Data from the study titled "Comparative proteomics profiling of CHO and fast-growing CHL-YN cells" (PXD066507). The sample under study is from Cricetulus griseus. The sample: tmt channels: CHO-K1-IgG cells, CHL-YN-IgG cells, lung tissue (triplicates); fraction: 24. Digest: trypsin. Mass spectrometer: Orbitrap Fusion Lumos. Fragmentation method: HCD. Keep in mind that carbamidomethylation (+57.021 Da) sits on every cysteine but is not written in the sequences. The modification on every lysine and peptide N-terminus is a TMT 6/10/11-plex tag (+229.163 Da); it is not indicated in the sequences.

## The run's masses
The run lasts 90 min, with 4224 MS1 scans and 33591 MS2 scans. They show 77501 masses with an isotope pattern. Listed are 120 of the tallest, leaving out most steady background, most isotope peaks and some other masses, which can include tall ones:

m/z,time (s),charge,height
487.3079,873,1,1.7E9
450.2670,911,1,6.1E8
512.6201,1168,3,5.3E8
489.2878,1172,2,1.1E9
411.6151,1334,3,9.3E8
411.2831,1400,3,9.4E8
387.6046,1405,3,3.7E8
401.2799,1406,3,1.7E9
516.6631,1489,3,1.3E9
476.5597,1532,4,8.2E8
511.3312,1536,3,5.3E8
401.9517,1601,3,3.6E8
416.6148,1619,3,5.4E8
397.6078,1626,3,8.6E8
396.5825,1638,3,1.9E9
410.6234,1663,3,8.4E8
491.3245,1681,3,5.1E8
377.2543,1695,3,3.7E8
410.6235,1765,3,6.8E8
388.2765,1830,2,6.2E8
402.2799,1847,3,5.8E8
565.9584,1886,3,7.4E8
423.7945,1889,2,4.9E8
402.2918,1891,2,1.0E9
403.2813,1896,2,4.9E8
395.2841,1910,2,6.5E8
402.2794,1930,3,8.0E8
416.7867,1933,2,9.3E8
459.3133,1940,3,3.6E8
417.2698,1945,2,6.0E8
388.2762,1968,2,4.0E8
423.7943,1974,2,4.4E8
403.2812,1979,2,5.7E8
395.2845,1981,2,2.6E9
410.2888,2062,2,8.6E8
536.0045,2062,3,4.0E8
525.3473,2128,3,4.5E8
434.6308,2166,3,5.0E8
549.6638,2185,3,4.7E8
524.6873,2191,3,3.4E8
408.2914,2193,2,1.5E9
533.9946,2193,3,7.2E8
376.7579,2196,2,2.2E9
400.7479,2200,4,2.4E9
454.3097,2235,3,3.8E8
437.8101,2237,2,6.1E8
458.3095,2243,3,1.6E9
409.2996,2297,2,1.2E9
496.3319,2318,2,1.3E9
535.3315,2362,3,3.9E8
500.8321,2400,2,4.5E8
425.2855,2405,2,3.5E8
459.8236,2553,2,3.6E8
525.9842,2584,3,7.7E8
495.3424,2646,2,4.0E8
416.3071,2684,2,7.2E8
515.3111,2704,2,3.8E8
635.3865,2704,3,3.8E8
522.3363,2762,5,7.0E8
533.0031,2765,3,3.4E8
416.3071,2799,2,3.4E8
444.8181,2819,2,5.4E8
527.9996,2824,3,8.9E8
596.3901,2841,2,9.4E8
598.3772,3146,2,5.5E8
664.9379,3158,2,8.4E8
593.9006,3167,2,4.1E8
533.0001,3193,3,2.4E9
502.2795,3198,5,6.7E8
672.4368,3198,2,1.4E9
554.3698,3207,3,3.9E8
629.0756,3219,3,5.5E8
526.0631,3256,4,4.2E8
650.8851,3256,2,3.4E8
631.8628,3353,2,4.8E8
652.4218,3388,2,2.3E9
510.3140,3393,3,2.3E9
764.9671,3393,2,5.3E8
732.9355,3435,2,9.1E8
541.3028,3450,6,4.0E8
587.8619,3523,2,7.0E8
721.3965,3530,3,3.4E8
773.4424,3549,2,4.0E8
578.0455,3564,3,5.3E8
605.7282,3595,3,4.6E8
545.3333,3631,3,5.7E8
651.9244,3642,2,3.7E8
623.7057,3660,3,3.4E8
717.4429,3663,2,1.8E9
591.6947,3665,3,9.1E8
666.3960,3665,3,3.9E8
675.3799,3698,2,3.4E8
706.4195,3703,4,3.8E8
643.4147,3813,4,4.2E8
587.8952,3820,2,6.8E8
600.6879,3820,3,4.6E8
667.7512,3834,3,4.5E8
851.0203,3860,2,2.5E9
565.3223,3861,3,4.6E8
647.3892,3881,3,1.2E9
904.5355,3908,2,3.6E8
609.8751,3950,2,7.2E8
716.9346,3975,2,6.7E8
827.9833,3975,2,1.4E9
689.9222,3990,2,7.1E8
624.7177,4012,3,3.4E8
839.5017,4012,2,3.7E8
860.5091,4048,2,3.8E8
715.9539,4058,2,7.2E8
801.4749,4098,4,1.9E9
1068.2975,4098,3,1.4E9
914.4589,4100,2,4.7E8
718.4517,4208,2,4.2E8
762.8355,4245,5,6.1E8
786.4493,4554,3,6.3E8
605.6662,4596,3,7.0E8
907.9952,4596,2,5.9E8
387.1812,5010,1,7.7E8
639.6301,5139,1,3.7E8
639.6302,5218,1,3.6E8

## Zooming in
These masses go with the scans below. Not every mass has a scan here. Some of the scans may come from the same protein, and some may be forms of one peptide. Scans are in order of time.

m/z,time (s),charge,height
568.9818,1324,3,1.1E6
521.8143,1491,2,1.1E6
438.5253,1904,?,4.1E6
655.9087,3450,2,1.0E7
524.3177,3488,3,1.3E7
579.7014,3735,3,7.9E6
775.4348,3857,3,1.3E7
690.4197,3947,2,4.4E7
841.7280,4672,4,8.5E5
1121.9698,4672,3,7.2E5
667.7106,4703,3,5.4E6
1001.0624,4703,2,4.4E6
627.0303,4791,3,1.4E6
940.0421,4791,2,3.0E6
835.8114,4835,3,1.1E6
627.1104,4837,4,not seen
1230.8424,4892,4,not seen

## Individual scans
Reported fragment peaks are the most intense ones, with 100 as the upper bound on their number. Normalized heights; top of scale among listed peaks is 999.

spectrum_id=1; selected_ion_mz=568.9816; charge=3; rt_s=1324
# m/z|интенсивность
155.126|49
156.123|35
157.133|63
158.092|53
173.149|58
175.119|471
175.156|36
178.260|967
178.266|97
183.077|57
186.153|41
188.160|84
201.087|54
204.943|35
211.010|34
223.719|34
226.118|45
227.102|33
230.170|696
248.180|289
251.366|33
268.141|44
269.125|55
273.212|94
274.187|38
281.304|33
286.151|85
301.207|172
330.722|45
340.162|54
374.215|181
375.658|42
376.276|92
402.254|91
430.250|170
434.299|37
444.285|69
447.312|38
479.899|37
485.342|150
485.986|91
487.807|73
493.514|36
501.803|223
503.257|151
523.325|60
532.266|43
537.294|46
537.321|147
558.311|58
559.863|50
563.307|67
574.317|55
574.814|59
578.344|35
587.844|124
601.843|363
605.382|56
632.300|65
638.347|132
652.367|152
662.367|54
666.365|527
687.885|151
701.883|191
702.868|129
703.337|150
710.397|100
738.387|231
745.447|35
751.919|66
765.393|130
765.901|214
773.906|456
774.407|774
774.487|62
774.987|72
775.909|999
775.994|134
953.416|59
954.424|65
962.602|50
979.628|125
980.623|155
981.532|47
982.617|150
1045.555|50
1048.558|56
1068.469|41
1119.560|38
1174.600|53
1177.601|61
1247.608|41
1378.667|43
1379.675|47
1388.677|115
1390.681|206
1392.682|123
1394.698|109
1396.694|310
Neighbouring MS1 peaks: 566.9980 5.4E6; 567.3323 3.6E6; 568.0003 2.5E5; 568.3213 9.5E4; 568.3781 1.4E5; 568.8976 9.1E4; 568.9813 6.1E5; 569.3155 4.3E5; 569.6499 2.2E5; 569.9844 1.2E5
Annotated peaks:
175.12 → y1
374.22 → y3
503.26 → y4
632.30 → y5
703.34 → y6
574.32 → y8 2+
638.35 → y9 2+
702.87 → y10 2+
301.21 → b1
430.25 → b2
558.31 → b3
501.80 → b5 2+
537.32 → b6 2+
601.84 → b7 2+
666.37 → b8 2+
701.88 → b9 2+
158.09 → y1-NH3
286.15 → y2-NH3
273.21 → a1
402.25 → a2
563.31 → prec-NH3 3+
230.17 → tag ion
574.81 → y8 2+ 13C
Leading candidate: AEQSKAEEAQR (0.99)

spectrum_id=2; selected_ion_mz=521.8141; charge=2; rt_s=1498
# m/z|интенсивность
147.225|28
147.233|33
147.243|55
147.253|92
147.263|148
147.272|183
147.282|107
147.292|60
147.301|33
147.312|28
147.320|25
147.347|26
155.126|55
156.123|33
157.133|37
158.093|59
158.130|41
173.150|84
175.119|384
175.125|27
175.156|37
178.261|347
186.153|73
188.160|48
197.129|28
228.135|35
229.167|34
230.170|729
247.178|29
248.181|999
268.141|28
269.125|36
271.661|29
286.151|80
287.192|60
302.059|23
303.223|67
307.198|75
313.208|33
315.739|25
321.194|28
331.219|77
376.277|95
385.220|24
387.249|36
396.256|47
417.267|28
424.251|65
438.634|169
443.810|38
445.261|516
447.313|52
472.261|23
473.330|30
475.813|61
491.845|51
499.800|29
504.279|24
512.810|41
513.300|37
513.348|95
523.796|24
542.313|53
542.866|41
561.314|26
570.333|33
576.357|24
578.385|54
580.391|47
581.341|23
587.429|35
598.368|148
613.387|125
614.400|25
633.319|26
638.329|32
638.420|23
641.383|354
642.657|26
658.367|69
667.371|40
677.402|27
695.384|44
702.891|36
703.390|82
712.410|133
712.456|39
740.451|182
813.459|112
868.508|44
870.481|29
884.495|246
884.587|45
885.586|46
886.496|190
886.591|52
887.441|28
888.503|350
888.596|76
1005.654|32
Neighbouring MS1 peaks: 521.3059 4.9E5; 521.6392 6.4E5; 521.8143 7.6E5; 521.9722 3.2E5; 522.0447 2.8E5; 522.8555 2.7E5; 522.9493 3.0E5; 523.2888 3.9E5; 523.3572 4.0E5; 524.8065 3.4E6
Annotated peaks:
175.12 → y1
598.37 → y5
712.41 → y6
331.22 → b1
445.26 → b2
542.31 → b3
641.38 → b4
740.45 → b5
868.51 → b6
158.09 → y1-NH3
286.15 → y2-NH3
385.22 → y3-NH3
581.34 → y5-NH3
695.38 → y6-NH3
303.22 → a1
417.27 → a2
613.39 → a4
712.46 → a5
512.81 → prec-H2O 2+
513.30 → prec-NH3 2+
230.17 → tag ion
Leading candidate: TNPVVQR (0.99)

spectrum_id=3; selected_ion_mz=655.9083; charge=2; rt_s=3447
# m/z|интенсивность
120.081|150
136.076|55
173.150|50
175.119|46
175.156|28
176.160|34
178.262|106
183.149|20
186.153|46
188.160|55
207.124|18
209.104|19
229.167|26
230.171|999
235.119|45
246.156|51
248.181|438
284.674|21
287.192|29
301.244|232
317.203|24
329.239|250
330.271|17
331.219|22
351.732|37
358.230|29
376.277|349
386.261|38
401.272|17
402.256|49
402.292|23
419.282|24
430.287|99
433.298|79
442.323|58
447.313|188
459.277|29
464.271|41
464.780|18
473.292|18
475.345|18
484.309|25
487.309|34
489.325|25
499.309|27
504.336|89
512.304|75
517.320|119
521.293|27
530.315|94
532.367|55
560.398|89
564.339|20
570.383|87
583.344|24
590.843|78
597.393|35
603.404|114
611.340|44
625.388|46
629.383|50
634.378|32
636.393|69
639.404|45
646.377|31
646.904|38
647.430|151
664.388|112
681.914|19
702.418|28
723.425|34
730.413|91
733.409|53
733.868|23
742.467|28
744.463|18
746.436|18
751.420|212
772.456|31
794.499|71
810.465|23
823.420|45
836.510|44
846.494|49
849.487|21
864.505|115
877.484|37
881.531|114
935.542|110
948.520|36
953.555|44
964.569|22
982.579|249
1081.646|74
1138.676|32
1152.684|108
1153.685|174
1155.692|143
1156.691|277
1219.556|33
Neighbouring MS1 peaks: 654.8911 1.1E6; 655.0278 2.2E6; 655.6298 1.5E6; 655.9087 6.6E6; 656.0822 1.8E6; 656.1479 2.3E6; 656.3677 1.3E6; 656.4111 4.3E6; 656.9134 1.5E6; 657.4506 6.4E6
Annotated peaks:
376.28 → y1
447.31 → y2
560.40 → y3
647.43 → y4
794.50 → y5
881.53 → y6
982.58 → y7
329.24 → b1
430.29 → b2
517.32 → b3
664.39 → b4
751.42 → b5
864.51 → b6
935.54 → b7
964.57 → y7-H2O
499.31 → b3-H2O
646.38 → b4-H2O
733.41 → b5-H2O
846.49 → b6-H2O
301.24 → a1
402.29 → a2
489.33 → a3
636.39 → a4
723.43 → a5
836.51 → a6
646.90 → prec-H2O 2+
120.08 → imm. F
230.17 → tag ion
Leading candidate: VTSFSLAK (0.99)

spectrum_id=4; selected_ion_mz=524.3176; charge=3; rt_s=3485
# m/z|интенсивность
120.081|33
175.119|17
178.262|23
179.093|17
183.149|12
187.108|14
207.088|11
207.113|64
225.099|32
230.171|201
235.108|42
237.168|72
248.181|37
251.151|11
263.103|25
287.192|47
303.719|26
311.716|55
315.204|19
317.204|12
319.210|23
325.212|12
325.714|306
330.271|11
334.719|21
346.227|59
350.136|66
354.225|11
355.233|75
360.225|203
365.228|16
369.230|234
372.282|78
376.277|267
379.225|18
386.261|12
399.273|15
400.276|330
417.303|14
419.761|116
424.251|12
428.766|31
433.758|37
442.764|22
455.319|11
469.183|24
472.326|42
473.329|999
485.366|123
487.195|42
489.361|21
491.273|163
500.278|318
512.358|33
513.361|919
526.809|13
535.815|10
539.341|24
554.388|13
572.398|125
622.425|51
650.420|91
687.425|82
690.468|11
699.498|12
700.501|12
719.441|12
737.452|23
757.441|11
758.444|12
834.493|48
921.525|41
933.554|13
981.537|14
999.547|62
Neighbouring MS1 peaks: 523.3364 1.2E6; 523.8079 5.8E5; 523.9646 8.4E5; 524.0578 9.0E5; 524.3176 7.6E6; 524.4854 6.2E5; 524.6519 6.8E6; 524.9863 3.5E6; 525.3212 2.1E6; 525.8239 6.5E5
Annotated peaks:
376.28 → y1
473.33 → y2
237.17 → y2 2+
572.40 → y3
687.43 → y4
834.49 → y5
921.53 → y6
287.19 → b1
400.28 → b2
513.36 → b3
650.42 → b4
325.71 → b4 2+
737.45 → b5
369.23 → b5 2+
442.76 → b6 2+
999.55 → b7
500.28 → b7 2+
455.32 → y2-H2O
554.39 → y3-H2O
719.44 → b5-H2O
360.23 → b5-H2O 2+
433.76 → b6-H2O 2+
981.54 → b7-H2O
491.27 → b7-H2O 2+
372.28 → a2
485.37 → a3
622.43 → a4
207.09 → internal HS-H2O
207.11 → internal SF-CO
225.10 → internal HS
235.11 → internal SF
251.15 → internal LH
263.10 → internal FD
350.14 → internal SFD
487.20 → internal HSFD
120.08 → imm. F
230.17 → tag ion
Leading candidate: GLLHSFDVPK (0.99)

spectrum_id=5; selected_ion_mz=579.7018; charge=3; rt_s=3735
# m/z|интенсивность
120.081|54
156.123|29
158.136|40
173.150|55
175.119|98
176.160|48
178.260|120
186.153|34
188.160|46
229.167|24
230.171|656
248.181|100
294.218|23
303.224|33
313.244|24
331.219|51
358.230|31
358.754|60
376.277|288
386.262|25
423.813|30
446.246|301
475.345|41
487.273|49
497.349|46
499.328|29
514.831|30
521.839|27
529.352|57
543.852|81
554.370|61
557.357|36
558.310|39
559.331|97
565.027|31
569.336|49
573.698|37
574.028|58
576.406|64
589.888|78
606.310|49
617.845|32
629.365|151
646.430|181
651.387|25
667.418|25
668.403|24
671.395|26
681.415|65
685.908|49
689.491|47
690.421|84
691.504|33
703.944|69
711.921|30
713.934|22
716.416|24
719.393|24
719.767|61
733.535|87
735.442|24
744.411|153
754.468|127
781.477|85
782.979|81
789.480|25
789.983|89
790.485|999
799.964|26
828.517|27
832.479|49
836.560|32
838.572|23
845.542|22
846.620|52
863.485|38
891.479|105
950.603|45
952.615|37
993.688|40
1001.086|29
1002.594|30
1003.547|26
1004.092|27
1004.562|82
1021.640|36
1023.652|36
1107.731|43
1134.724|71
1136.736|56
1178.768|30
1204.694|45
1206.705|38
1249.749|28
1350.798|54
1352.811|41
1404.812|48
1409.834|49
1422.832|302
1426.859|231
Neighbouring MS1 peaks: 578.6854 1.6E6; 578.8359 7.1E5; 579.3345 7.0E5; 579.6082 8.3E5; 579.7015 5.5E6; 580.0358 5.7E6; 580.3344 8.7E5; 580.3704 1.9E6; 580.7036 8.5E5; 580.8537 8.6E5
Annotated peaks:
376.28 → y1
733.54 → y2
846.62 → y3
423.81 → y3 2+
993.69 → y4
497.35 → y4 2+
1107.73 → y5
554.37 → y5 2+
1178.77 → y6
589.89 → y6 2+
646.43 → y7 2+
703.94 → y8 2+
331.22 → b1
446.25 → b2
559.33 → b3
744.41 → b5
891.48 → b6
1004.56 → b7
681.42 → b8 2+
358.75 → y2-NH3 2+
303.22 → a1
716.42 → a5
863.49 → a6
573.70 → prec-H2O 3+
574.03 → prec-NH3 3+
120.08 → imm. F
230.17 → tag ion
Leading candidate: TDLANFLKK (0.99)

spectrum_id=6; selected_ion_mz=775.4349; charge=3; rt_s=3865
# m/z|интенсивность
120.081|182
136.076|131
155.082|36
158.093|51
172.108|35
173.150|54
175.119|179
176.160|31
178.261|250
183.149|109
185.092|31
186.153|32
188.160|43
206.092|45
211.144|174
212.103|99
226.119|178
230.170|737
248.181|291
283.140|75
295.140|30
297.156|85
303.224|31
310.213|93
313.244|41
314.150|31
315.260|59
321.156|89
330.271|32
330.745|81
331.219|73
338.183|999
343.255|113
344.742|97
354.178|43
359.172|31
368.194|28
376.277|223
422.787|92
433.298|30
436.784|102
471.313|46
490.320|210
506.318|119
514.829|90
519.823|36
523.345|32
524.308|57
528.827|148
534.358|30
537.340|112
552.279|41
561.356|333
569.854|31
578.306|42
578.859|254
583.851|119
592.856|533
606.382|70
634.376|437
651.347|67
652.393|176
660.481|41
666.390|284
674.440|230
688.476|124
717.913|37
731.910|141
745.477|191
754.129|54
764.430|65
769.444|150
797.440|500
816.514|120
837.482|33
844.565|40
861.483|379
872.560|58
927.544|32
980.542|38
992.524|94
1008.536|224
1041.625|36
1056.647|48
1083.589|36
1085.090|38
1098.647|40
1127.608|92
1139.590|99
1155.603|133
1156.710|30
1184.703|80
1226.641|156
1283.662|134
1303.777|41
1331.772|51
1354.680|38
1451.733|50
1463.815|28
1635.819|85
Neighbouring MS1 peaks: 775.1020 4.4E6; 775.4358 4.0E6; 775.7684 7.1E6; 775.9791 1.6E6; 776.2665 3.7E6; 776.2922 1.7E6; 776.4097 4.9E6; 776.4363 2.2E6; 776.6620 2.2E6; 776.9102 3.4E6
Annotated peaks:
376.28 → y1
490.32 → y2
561.36 → y3
674.44 → y4
745.48 → y5
816.51 → y6
1041.63 → y8
1098.65 → y9
764.43 → y13 2+
343.26 → b1
506.32 → b2
634.38 → b3
797.44 → b4
1008.54 → b6
1155.60 → b7
1226.64 → b8
1283.66 → b9
927.54 → y7-NH3
315.26 → a1
606.38 → a3
769.44 → a4
980.54 → a6
1127.61 → a7
226.12 → internal AGP
283.14 → internal GPQ
297.16 → internal PQA
354.18 → internal AGPQ
359.17 → internal PNF
368.19 → internal PQAA
120.08 → imm. F
136.08 → imm. Y
230.17 → tag ion
Leading candidate: LYQYPNFAGPQAALANK (0.99)
Looks chimeric with: TKPSPSQFMPLVVDYR (3+), giving y1 175.12, y2 338.18, y4 552.28, y5 651.35, b2 688.48, y7 861.48, b4 872.56, y8 992.52, b6 1056.65, y9 1139.59, b7 1184.70, b8 1331.77, y11 1354.68, y12 1451.73, y14 1635.82

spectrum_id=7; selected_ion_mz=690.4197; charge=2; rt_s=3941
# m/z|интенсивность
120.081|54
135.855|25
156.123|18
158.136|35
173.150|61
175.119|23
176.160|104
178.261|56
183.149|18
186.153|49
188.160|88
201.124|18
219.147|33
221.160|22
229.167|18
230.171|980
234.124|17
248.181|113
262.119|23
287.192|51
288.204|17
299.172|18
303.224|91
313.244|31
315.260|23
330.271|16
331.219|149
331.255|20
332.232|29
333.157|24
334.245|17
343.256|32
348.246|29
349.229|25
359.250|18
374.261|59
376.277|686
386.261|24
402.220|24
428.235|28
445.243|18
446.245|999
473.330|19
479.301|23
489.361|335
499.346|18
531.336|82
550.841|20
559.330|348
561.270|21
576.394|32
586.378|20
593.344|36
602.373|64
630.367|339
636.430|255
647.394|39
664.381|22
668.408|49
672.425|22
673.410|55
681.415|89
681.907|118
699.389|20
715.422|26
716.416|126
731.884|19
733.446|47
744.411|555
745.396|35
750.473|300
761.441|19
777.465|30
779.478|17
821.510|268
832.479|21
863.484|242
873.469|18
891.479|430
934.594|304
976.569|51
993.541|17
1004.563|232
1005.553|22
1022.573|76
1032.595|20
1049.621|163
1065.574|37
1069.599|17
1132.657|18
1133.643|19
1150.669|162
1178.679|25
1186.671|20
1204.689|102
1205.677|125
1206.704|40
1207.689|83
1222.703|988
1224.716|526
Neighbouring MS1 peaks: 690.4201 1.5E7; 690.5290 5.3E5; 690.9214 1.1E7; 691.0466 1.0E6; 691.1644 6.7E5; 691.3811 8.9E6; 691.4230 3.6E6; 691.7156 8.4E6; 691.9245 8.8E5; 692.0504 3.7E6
Compared with scan 5, the neutral mass is about 357.26 Da lighter. Shared peaks include that scan's b1, b2, b3, b5, b6, b7 and y1. Shifted by that mass: scan 5's y3 to 489.36 (y2 here), y4 to 636.43 (y3 here), y5 to 750.47 (y4 here), y6 to 821.51 (y5 here).
Annotated peaks:
376.28 → y1
489.36 → y2
636.43 → y3
750.47 → y4
821.51 → y5
934.59 → y6
1049.62 → y7
331.22 → b1
446.25 → b2
559.33 → b3
630.37 → b4
744.41 → b5
891.48 → b6
1004.56 → b7
359.25 → y1-NH3
733.45 → y4-NH3
1032.60 → y7-NH3
428.24 → b2-H2O
873.47 → b6-H2O
303.22 → a1
531.34 → a3
602.37 → a4
716.42 → a5
863.48 → a6
976.57 → a7
681.42 → prec-H2O 2+
681.91 → prec-NH3 2+
234.12 → internal NF-CO
262.12 → internal NF
299.17 → internal LAN
333.16 → internal ANF
120.08 → imm. F
230.17 → tag ion
Leading candidate: TDLANFLK (0.99)

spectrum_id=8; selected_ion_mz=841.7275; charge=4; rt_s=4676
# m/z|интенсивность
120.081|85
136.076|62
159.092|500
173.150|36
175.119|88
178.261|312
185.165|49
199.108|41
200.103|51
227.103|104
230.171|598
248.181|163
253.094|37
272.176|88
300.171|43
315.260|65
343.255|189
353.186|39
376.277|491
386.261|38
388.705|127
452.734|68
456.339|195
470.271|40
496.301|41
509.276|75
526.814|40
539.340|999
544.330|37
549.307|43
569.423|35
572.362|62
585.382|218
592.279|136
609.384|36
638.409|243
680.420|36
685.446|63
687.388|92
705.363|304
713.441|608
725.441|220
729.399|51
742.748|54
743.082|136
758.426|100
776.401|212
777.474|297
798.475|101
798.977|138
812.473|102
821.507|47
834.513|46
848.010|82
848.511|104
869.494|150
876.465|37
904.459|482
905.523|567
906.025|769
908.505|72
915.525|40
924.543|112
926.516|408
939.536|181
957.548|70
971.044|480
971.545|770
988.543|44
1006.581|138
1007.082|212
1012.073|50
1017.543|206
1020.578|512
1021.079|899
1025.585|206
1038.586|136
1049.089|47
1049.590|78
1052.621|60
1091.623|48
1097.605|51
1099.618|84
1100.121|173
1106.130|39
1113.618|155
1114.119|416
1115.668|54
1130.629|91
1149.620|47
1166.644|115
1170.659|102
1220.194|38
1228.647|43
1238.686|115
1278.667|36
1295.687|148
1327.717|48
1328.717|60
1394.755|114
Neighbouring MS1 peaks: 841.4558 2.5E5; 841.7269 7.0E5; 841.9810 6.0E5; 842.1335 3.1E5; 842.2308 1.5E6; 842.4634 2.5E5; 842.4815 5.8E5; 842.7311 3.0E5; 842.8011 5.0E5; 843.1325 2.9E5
Annotated peaks:
376.28 → y1
539.34 → y2
638.41 → y3
725.44 → y4
812.47 → y5
869.49 → y6
926.52 → y7
1025.59 → y8
343.26 → b1
456.34 → b2
585.38 → b3
713.44 → b4
939.54 → b6
1052.62 → b7
1238.69 → b9
798.48 → b10 2+
848.01 → b11 2+
905.52 → b12 2+
971.04 → b13 2+
1020.58 → b14 2+
1113.62 → b15 2+
908.51 → y7-H2O
876.47 → y14-NH3 2+
1012.07 → b14-NH3 2+
315.26 → a1
685.45 → a4
199.11 → internal PE-CO
227.10 → internal PE
272.18 → internal WI-CO
300.17 → internal WI
544.33 → internal ADK
572.36 → internal DKV
687.39 → internal DKVD
136.08 → imm. Y
159.09 → imm. W
230.17 → tag ion
798.98 → b10 2+ 13C
848.51 → b11 2+ 13C
906.03 → b12 2+ 13C
971.55 → b13 2+ 13C
1021.08 → b14 2+ 13C
Leading candidate: LIEQPELADKVDMVWIVGGSSVYK (0.99)

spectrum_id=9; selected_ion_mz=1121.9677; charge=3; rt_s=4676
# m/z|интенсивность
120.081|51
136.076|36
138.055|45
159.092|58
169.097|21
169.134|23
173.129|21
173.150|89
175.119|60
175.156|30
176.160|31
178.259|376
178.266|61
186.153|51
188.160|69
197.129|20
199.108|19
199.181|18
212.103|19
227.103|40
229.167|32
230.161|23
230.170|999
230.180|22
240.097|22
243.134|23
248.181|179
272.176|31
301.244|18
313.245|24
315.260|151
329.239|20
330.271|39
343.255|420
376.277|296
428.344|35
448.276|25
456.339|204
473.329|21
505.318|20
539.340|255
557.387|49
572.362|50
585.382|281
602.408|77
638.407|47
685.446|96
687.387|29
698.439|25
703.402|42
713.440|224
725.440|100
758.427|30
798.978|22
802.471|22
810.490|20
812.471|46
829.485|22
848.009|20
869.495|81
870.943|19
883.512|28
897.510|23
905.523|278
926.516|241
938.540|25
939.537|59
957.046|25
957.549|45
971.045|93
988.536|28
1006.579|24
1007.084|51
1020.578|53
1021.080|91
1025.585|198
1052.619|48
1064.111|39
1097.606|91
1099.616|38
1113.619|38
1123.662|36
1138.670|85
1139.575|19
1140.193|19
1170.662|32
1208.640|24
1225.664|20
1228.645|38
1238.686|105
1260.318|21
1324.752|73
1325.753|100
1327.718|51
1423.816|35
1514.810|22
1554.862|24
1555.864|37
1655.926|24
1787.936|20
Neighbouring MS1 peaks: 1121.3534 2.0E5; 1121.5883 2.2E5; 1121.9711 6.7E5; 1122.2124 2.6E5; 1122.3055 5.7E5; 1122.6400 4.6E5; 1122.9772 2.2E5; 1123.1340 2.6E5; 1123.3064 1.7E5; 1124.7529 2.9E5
Same neutral mass as scan 8, at another charge and at about the same time. Recurring here: scan 8's y1, y2, y3, y4, y5, y6, y7 and y8.
Annotated peaks:
376.28 → y1
539.34 → y2
638.41 → y3
725.44 → y4
812.47 → y5
869.50 → y6
926.52 → y7
1025.59 → y8
1138.67 → y9
1324.75 → y10
1423.82 → y11
1554.86 → y12
343.26 → b1
456.34 → b2
585.38 → b3
713.44 → b4
810.49 → b5
939.54 → b6
1052.62 → b7
1123.66 → b8
1238.69 → b9
848.01 → b11 2+
905.52 → b12 2+
971.05 → b13 2+
1020.58 → b14 2+
1113.62 → b15 2+
703.40 → y11-H2O 2+
315.26 → a1
428.34 → a2
557.39 → a3
685.45 → a4
199.11 → internal PE-CO
227.10 → internal PE
243.13 → internal IE
572.36 → internal DKV
687.39 → internal DKVD
883.51 → internal PELADK
136.08 → imm. Y
159.09 → imm. W
230.17 → tag ion
1021.08 → b14 2+ 13C
1325.75 → y10 13C
1555.86 → y12 13C
Leading candidate: LIEQPELADKVDMVWIVGGSSVYK (0.99)

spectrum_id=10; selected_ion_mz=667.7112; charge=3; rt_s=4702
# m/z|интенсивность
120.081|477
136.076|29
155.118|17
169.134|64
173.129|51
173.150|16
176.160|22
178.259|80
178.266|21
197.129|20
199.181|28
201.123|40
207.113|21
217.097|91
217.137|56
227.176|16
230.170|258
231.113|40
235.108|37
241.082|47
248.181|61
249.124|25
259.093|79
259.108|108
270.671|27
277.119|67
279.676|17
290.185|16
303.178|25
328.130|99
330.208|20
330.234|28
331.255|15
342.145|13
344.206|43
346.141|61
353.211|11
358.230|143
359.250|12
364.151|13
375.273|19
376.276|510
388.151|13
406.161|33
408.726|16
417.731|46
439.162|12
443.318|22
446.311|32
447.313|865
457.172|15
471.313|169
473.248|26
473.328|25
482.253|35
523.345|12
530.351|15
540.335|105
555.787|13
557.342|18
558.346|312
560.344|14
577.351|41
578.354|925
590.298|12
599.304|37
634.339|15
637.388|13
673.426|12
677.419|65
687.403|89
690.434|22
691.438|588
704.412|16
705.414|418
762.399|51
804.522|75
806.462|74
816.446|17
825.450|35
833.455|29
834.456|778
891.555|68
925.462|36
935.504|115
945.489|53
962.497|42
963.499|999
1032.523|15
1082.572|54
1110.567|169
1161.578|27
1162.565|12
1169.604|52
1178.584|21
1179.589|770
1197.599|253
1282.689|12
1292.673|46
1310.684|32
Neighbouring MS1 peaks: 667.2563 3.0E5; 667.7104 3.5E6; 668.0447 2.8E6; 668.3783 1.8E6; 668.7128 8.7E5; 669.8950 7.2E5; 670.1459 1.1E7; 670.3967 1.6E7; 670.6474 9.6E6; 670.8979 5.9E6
Annotated peaks:
376.28 → y1
447.31 → y2
578.35 → y3
691.44 → y4
804.52 → y5
891.56 → y6
358.23 → b1
471.31 → b2
558.35 → b3
705.41 → b4
834.46 → b5
963.50 → b6
1110.57 → b7
1197.60 → b8
1310.68 → b9
359.25 → y1-NH3
560.34 → y3-H2O
673.43 → y4-H2O
540.34 → b3-H2O
687.40 → b4-H2O
816.45 → b5-H2O
945.49 → b6-H2O
1179.59 → b8-H2O
1292.67 → b9-H2O
330.23 → a1
443.32 → a2
530.35 → a3
677.42 → a4
806.46 → a5
935.50 → a6
1082.57 → a7
1169.60 → a8
1282.69 → a9
173.13 → internal LS-CO
199.18 → internal IL-CO
201.12 → internal LS
207.11 → internal SF-CO
217.10 → internal SF-H2O
227.18 → internal IL
235.11 → internal SF
241.08 → internal EE-H2O
249.12 → internal FE-CO
259.09 → internal EE
259.11 → internal FE-H2O
277.12 → internal FE
346.14 → internal SFE-H2O
364.15 → internal SFE
388.15 → internal FEE-H2O
406.16 → internal FEE
120.08 → imm. F
230.17 → tag ion
Leading candidate: QLSFEEFSILMAK (0.99)

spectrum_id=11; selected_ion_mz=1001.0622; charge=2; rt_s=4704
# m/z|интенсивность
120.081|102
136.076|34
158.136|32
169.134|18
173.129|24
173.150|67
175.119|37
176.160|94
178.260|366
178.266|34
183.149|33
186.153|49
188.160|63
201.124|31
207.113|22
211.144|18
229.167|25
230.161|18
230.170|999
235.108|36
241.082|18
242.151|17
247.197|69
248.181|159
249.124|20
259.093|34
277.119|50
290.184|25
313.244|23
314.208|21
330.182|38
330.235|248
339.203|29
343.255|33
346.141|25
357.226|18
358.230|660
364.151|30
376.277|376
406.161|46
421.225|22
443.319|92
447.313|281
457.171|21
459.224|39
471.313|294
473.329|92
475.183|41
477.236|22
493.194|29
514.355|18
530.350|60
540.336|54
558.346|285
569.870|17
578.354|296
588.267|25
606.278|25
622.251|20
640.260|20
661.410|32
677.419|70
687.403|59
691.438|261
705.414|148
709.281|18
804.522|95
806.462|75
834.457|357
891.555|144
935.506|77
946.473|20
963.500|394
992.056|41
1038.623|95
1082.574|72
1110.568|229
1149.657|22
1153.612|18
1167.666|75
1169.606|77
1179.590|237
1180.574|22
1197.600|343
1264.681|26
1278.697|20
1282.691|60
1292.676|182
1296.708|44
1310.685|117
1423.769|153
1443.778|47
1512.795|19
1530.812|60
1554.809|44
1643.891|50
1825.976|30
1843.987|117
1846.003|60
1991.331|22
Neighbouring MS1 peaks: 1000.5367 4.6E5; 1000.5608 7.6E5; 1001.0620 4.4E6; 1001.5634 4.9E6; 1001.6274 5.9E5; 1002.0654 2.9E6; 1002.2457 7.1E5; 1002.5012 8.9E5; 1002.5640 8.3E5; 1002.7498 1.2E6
Same neutral mass as scan 10, at another charge and at about the same time. Shared peaks include scan 10's b8, b9, y1, y2, y3, y4, y5 and y6.
Annotated peaks:
376.28 → y1
447.31 → y2
578.35 → y3
691.44 → y4
804.52 → y5
891.56 → y6
1038.62 → y7
1167.67 → y8
1296.71 → y9
1443.78 → y10
1530.81 → y11
1643.89 → y12
358.23 → b1
471.31 → b2
558.35 → b3
705.41 → b4
834.46 → b5
963.50 → b6
1110.57 → b7
1197.60 → b8
1310.69 → b9
1423.77 → b10
1554.81 → b11
1149.66 → y8-H2O
1278.70 → y9-H2O
1512.80 → y11-H2O
540.34 → b3-H2O
687.40 → b4-H2O
946.47 → b6-NH3
1179.59 → b8-H2O
1180.57 → b8-NH3
1292.68 → b9-H2O
330.24 → a1
443.32 → a2
530.35 → a3
677.42 → a4
806.46 → a5
935.51 → a6
1082.57 → a7
1169.61 → a8
1282.69 → a9
992.06 → prec-H2O 2+
173.13 → internal LS-CO
201.12 → internal LS
207.11 → internal SF-CO
235.11 → internal SF
241.08 → internal EE-H2O
249.12 → internal FE-CO
259.09 → internal EE
277.12 → internal FE
314.21 → internal SIL
346.14 → internal SFE-H2O
364.15 → internal SFE
406.16 → internal FEE
477.24 → internal LSFE
493.19 → internal SFEE
120.08 → imm. F
230.17 → tag ion
Leading candidate: QLSFEEFSILMAK (0.99)

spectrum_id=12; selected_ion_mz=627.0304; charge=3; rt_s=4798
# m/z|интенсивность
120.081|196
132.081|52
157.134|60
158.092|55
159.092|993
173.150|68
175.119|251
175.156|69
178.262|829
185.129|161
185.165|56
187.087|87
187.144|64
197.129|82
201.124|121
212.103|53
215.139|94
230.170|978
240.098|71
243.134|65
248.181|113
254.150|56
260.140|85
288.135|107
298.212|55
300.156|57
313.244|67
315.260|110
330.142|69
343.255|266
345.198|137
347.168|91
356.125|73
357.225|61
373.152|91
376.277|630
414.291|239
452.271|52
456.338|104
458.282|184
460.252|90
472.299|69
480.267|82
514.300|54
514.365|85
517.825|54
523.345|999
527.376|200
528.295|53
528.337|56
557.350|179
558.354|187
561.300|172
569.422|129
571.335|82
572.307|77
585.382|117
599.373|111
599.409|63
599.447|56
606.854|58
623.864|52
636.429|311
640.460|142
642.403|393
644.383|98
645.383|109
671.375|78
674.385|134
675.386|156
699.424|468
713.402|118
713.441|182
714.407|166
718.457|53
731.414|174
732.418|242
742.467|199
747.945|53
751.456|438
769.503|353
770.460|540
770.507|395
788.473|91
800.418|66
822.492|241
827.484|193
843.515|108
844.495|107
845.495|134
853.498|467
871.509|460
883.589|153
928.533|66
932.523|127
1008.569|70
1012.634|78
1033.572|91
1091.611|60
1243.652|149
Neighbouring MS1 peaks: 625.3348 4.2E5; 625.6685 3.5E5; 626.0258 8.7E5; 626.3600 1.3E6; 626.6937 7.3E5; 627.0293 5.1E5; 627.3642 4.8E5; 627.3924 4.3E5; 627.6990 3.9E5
Annotated peaks:
376.28 → y1
523.35 → y2
636.43 → y3
751.46 → y4
822.49 → y5
1008.57 → y6
343.26 → b1
414.29 → b2
527.38 → b3
642.40 → b4
699.42 → b5
770.46 → b6
871.51 → b7
1243.65 → b10
1091.61 → y7-H2O
853.50 → b7-H2O
315.26 → a1
742.47 → a6
843.52 → a7
157.13 → internal AL-CO
185.13 → internal AL
260.14 → internal TW-CO
288.14 → internal TW
300.16 → internal ALD
373.15 → internal WAD
120.08 → imm. F
159.09 → imm. W
230.17 → tag ion
Leading candidate: LALDGATWADIFK (0.99)
Looks chimeric with: DLVSSLTSGLLTIGDR (3+), giving y1 175.12, y3 347.17, b2 458.28, y4 460.25, b3 557.35, y5 561.30, b4 644.38, y6 674.39, b5 731.41, b6 844.50

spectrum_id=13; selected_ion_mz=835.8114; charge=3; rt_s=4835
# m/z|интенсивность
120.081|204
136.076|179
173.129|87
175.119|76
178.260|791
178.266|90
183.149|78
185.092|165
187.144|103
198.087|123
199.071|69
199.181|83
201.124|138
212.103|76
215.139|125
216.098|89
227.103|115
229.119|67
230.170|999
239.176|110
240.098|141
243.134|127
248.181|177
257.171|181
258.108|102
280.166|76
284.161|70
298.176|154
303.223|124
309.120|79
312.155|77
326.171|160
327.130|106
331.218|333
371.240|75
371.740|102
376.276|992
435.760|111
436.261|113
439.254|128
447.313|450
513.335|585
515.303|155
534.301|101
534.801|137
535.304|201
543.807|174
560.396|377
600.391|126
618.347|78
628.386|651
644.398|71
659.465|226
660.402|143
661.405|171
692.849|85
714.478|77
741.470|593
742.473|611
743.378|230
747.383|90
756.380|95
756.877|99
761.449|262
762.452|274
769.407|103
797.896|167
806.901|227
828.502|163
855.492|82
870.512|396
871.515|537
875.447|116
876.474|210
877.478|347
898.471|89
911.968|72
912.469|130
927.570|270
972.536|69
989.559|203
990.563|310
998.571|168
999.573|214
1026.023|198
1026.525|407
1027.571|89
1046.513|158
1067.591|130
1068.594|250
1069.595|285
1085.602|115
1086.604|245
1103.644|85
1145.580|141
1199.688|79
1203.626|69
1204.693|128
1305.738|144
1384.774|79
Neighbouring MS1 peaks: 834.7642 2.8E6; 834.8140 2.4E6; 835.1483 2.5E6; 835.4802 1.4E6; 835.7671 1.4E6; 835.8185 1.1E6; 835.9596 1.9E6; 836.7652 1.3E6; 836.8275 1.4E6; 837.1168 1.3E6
Annotated peaks:
376.28 → y1
513.34 → y2
257.17 → y2 2+
660.40 → y3
761.45 → y4
876.47 → y5
989.56 → y6
1086.60 → y17 2+
331.22 → b1
515.30 → b3
628.39 → b4
741.47 → b5
870.51 → b6
998.57 → b7
1085.60 → b8
972.54 → y6-NH3
1067.59 → b8-H2O
303.22 → a1
600.39 → a4
280.17 → internal PSL-H2O
298.18 → internal PSL
120.08 → imm. F
230.17 → tag ion
661.41 → y3 13C
742.47 → b5 13C
762.45 → y4 13C
871.52 → b6 13C
877.48 → y5 13C
990.56 → y6 13C
999.57 → b7 13C
1068.59 → b8-H2O 13C
1069.60 → b8-H2O 13C2
Leading candidate: TPSLLEQSITTIIDTFHK at M+3 (0.90)

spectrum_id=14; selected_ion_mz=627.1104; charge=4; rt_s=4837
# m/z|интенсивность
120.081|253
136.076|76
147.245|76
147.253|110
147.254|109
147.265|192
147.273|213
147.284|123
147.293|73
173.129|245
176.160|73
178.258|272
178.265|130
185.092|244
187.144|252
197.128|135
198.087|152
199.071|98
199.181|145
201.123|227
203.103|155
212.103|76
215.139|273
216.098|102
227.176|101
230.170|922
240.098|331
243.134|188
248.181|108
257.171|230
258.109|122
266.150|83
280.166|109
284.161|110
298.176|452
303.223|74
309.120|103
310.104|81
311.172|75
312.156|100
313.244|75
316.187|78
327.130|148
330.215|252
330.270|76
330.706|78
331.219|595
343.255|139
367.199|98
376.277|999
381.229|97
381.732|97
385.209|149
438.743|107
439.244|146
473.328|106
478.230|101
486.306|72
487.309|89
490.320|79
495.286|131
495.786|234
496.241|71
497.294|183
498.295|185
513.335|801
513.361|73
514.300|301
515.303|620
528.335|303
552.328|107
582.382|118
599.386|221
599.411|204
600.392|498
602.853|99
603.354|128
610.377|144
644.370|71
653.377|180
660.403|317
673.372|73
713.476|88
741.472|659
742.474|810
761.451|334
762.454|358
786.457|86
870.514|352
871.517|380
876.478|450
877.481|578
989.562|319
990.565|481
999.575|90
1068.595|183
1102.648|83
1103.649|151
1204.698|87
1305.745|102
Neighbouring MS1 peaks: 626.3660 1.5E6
Annotated peaks:
376.28 → y1
513.34 → y2
257.17 → y2 2+
660.40 → y3
330.71 → y3 2+
761.45 → y4
381.23 → y4 2+
876.48 → y5
438.74 → y5 2+
989.56 → y6
495.29 → y6 2+
1102.65 → y7
331.22 → b1
515.30 → b3
741.47 → b5
870.51 → b6
497.29 → b3-H2O
610.38 → b4-H2O
303.22 → a1
487.31 → a3
713.48 → a5
280.17 → internal PSL-H2O
298.18 → internal PSL
316.19 → internal ITT
120.08 → imm. F
230.17 → tag ion
381.73 → y4 2+ 13C
439.24 → y5 2+ 13C
495.79 → y6 2+ 13C
742.47 → b5 13C
762.45 → y4 13C
871.52 → b6 13C
877.48 → y5 13C
990.57 → y6 13C
1103.65 → y7 13C
Leading candidate: TPSLLEQ(+0.98)SITTIIDTFHK at M+2 (0.80) / TPSLLEQSITTIIDTFHK at M+3 (0.10)
Either deamidation, or the instrument picked a heavier isotope.

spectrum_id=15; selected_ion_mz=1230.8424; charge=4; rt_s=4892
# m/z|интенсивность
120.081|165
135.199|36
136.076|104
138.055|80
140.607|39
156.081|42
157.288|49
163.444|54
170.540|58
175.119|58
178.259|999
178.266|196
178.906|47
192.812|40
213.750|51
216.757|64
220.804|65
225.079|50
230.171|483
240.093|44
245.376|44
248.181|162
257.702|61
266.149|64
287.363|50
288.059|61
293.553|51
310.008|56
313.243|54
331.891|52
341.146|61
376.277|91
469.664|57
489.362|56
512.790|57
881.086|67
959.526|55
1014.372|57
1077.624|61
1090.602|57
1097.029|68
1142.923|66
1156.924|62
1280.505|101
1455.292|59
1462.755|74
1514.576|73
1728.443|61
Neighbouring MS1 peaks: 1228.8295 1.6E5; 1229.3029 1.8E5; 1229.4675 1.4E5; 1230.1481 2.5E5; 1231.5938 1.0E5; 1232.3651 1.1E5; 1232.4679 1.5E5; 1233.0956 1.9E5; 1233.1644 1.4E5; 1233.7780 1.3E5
Annotated peaks: no ion series assigned
Leading candidate: no reliable match

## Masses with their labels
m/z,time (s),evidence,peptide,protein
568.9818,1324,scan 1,AEQSKAEEAQR,Ubr2
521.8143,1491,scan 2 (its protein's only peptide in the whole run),TNPVVQR,Micall2 (rests on one peptide)
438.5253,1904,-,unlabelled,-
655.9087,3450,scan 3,VTSFSLAK,Plbd2
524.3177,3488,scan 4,GLLHSFDVPK,Eif2a
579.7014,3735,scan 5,TDLANFLKK,Protein S100-A9 (G3I8A9)
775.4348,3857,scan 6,LYQYPNFAGPQAALANK,Eif2a
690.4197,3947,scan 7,TDLANFLK,Protein S100-A9 (G3I8A9)
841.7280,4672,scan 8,LIEQPELADKVDMVWIVGGSSVYK,DHFR
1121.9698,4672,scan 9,LIEQPELADKVDMVWIVGGSSVYK,DHFR
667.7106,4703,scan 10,QLSFEEFSILMAK,Protein S100-A9 (G3I8A9)
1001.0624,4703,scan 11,QLSFEEFSILMAK,Protein S100-A9 (G3I8A9)
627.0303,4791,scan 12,LALDGATWADIFK,Plbd2
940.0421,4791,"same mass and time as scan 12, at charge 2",LALDGATWADIFK,Plbd2
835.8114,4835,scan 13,TPSLLEQSITTIIDTFHK at M+3,Protein S100-A9 (G3I8A9)
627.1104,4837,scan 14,TPSLLEQ(+0.98)SITTIIDTFHK at M+2 (uncertain),Protein S100-A9 (G3I8A9)
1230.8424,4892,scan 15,unlabelled,-

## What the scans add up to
- Scans 3 and 12: 2 peptides of Phospholipase B-like (Plbd2, G3I6T1). These scans cover residues 351-363 and 531-538 of its 585 residues.
- Scans 4 and 6: 2 peptides of Eukaryotic translation initiation factor 2A (Eif2a, A0A8C2MH21). These scans cover residues 78-87 and 210-226 of its 592 residues.
- Scans 5, 7, 10, 11, 13 and 14: 4 peptides of Protein S100-A9 (LOC100772014, G3I8A9). These scans cover residues 5-22, 44-52 and 74-86 of its 113 residues.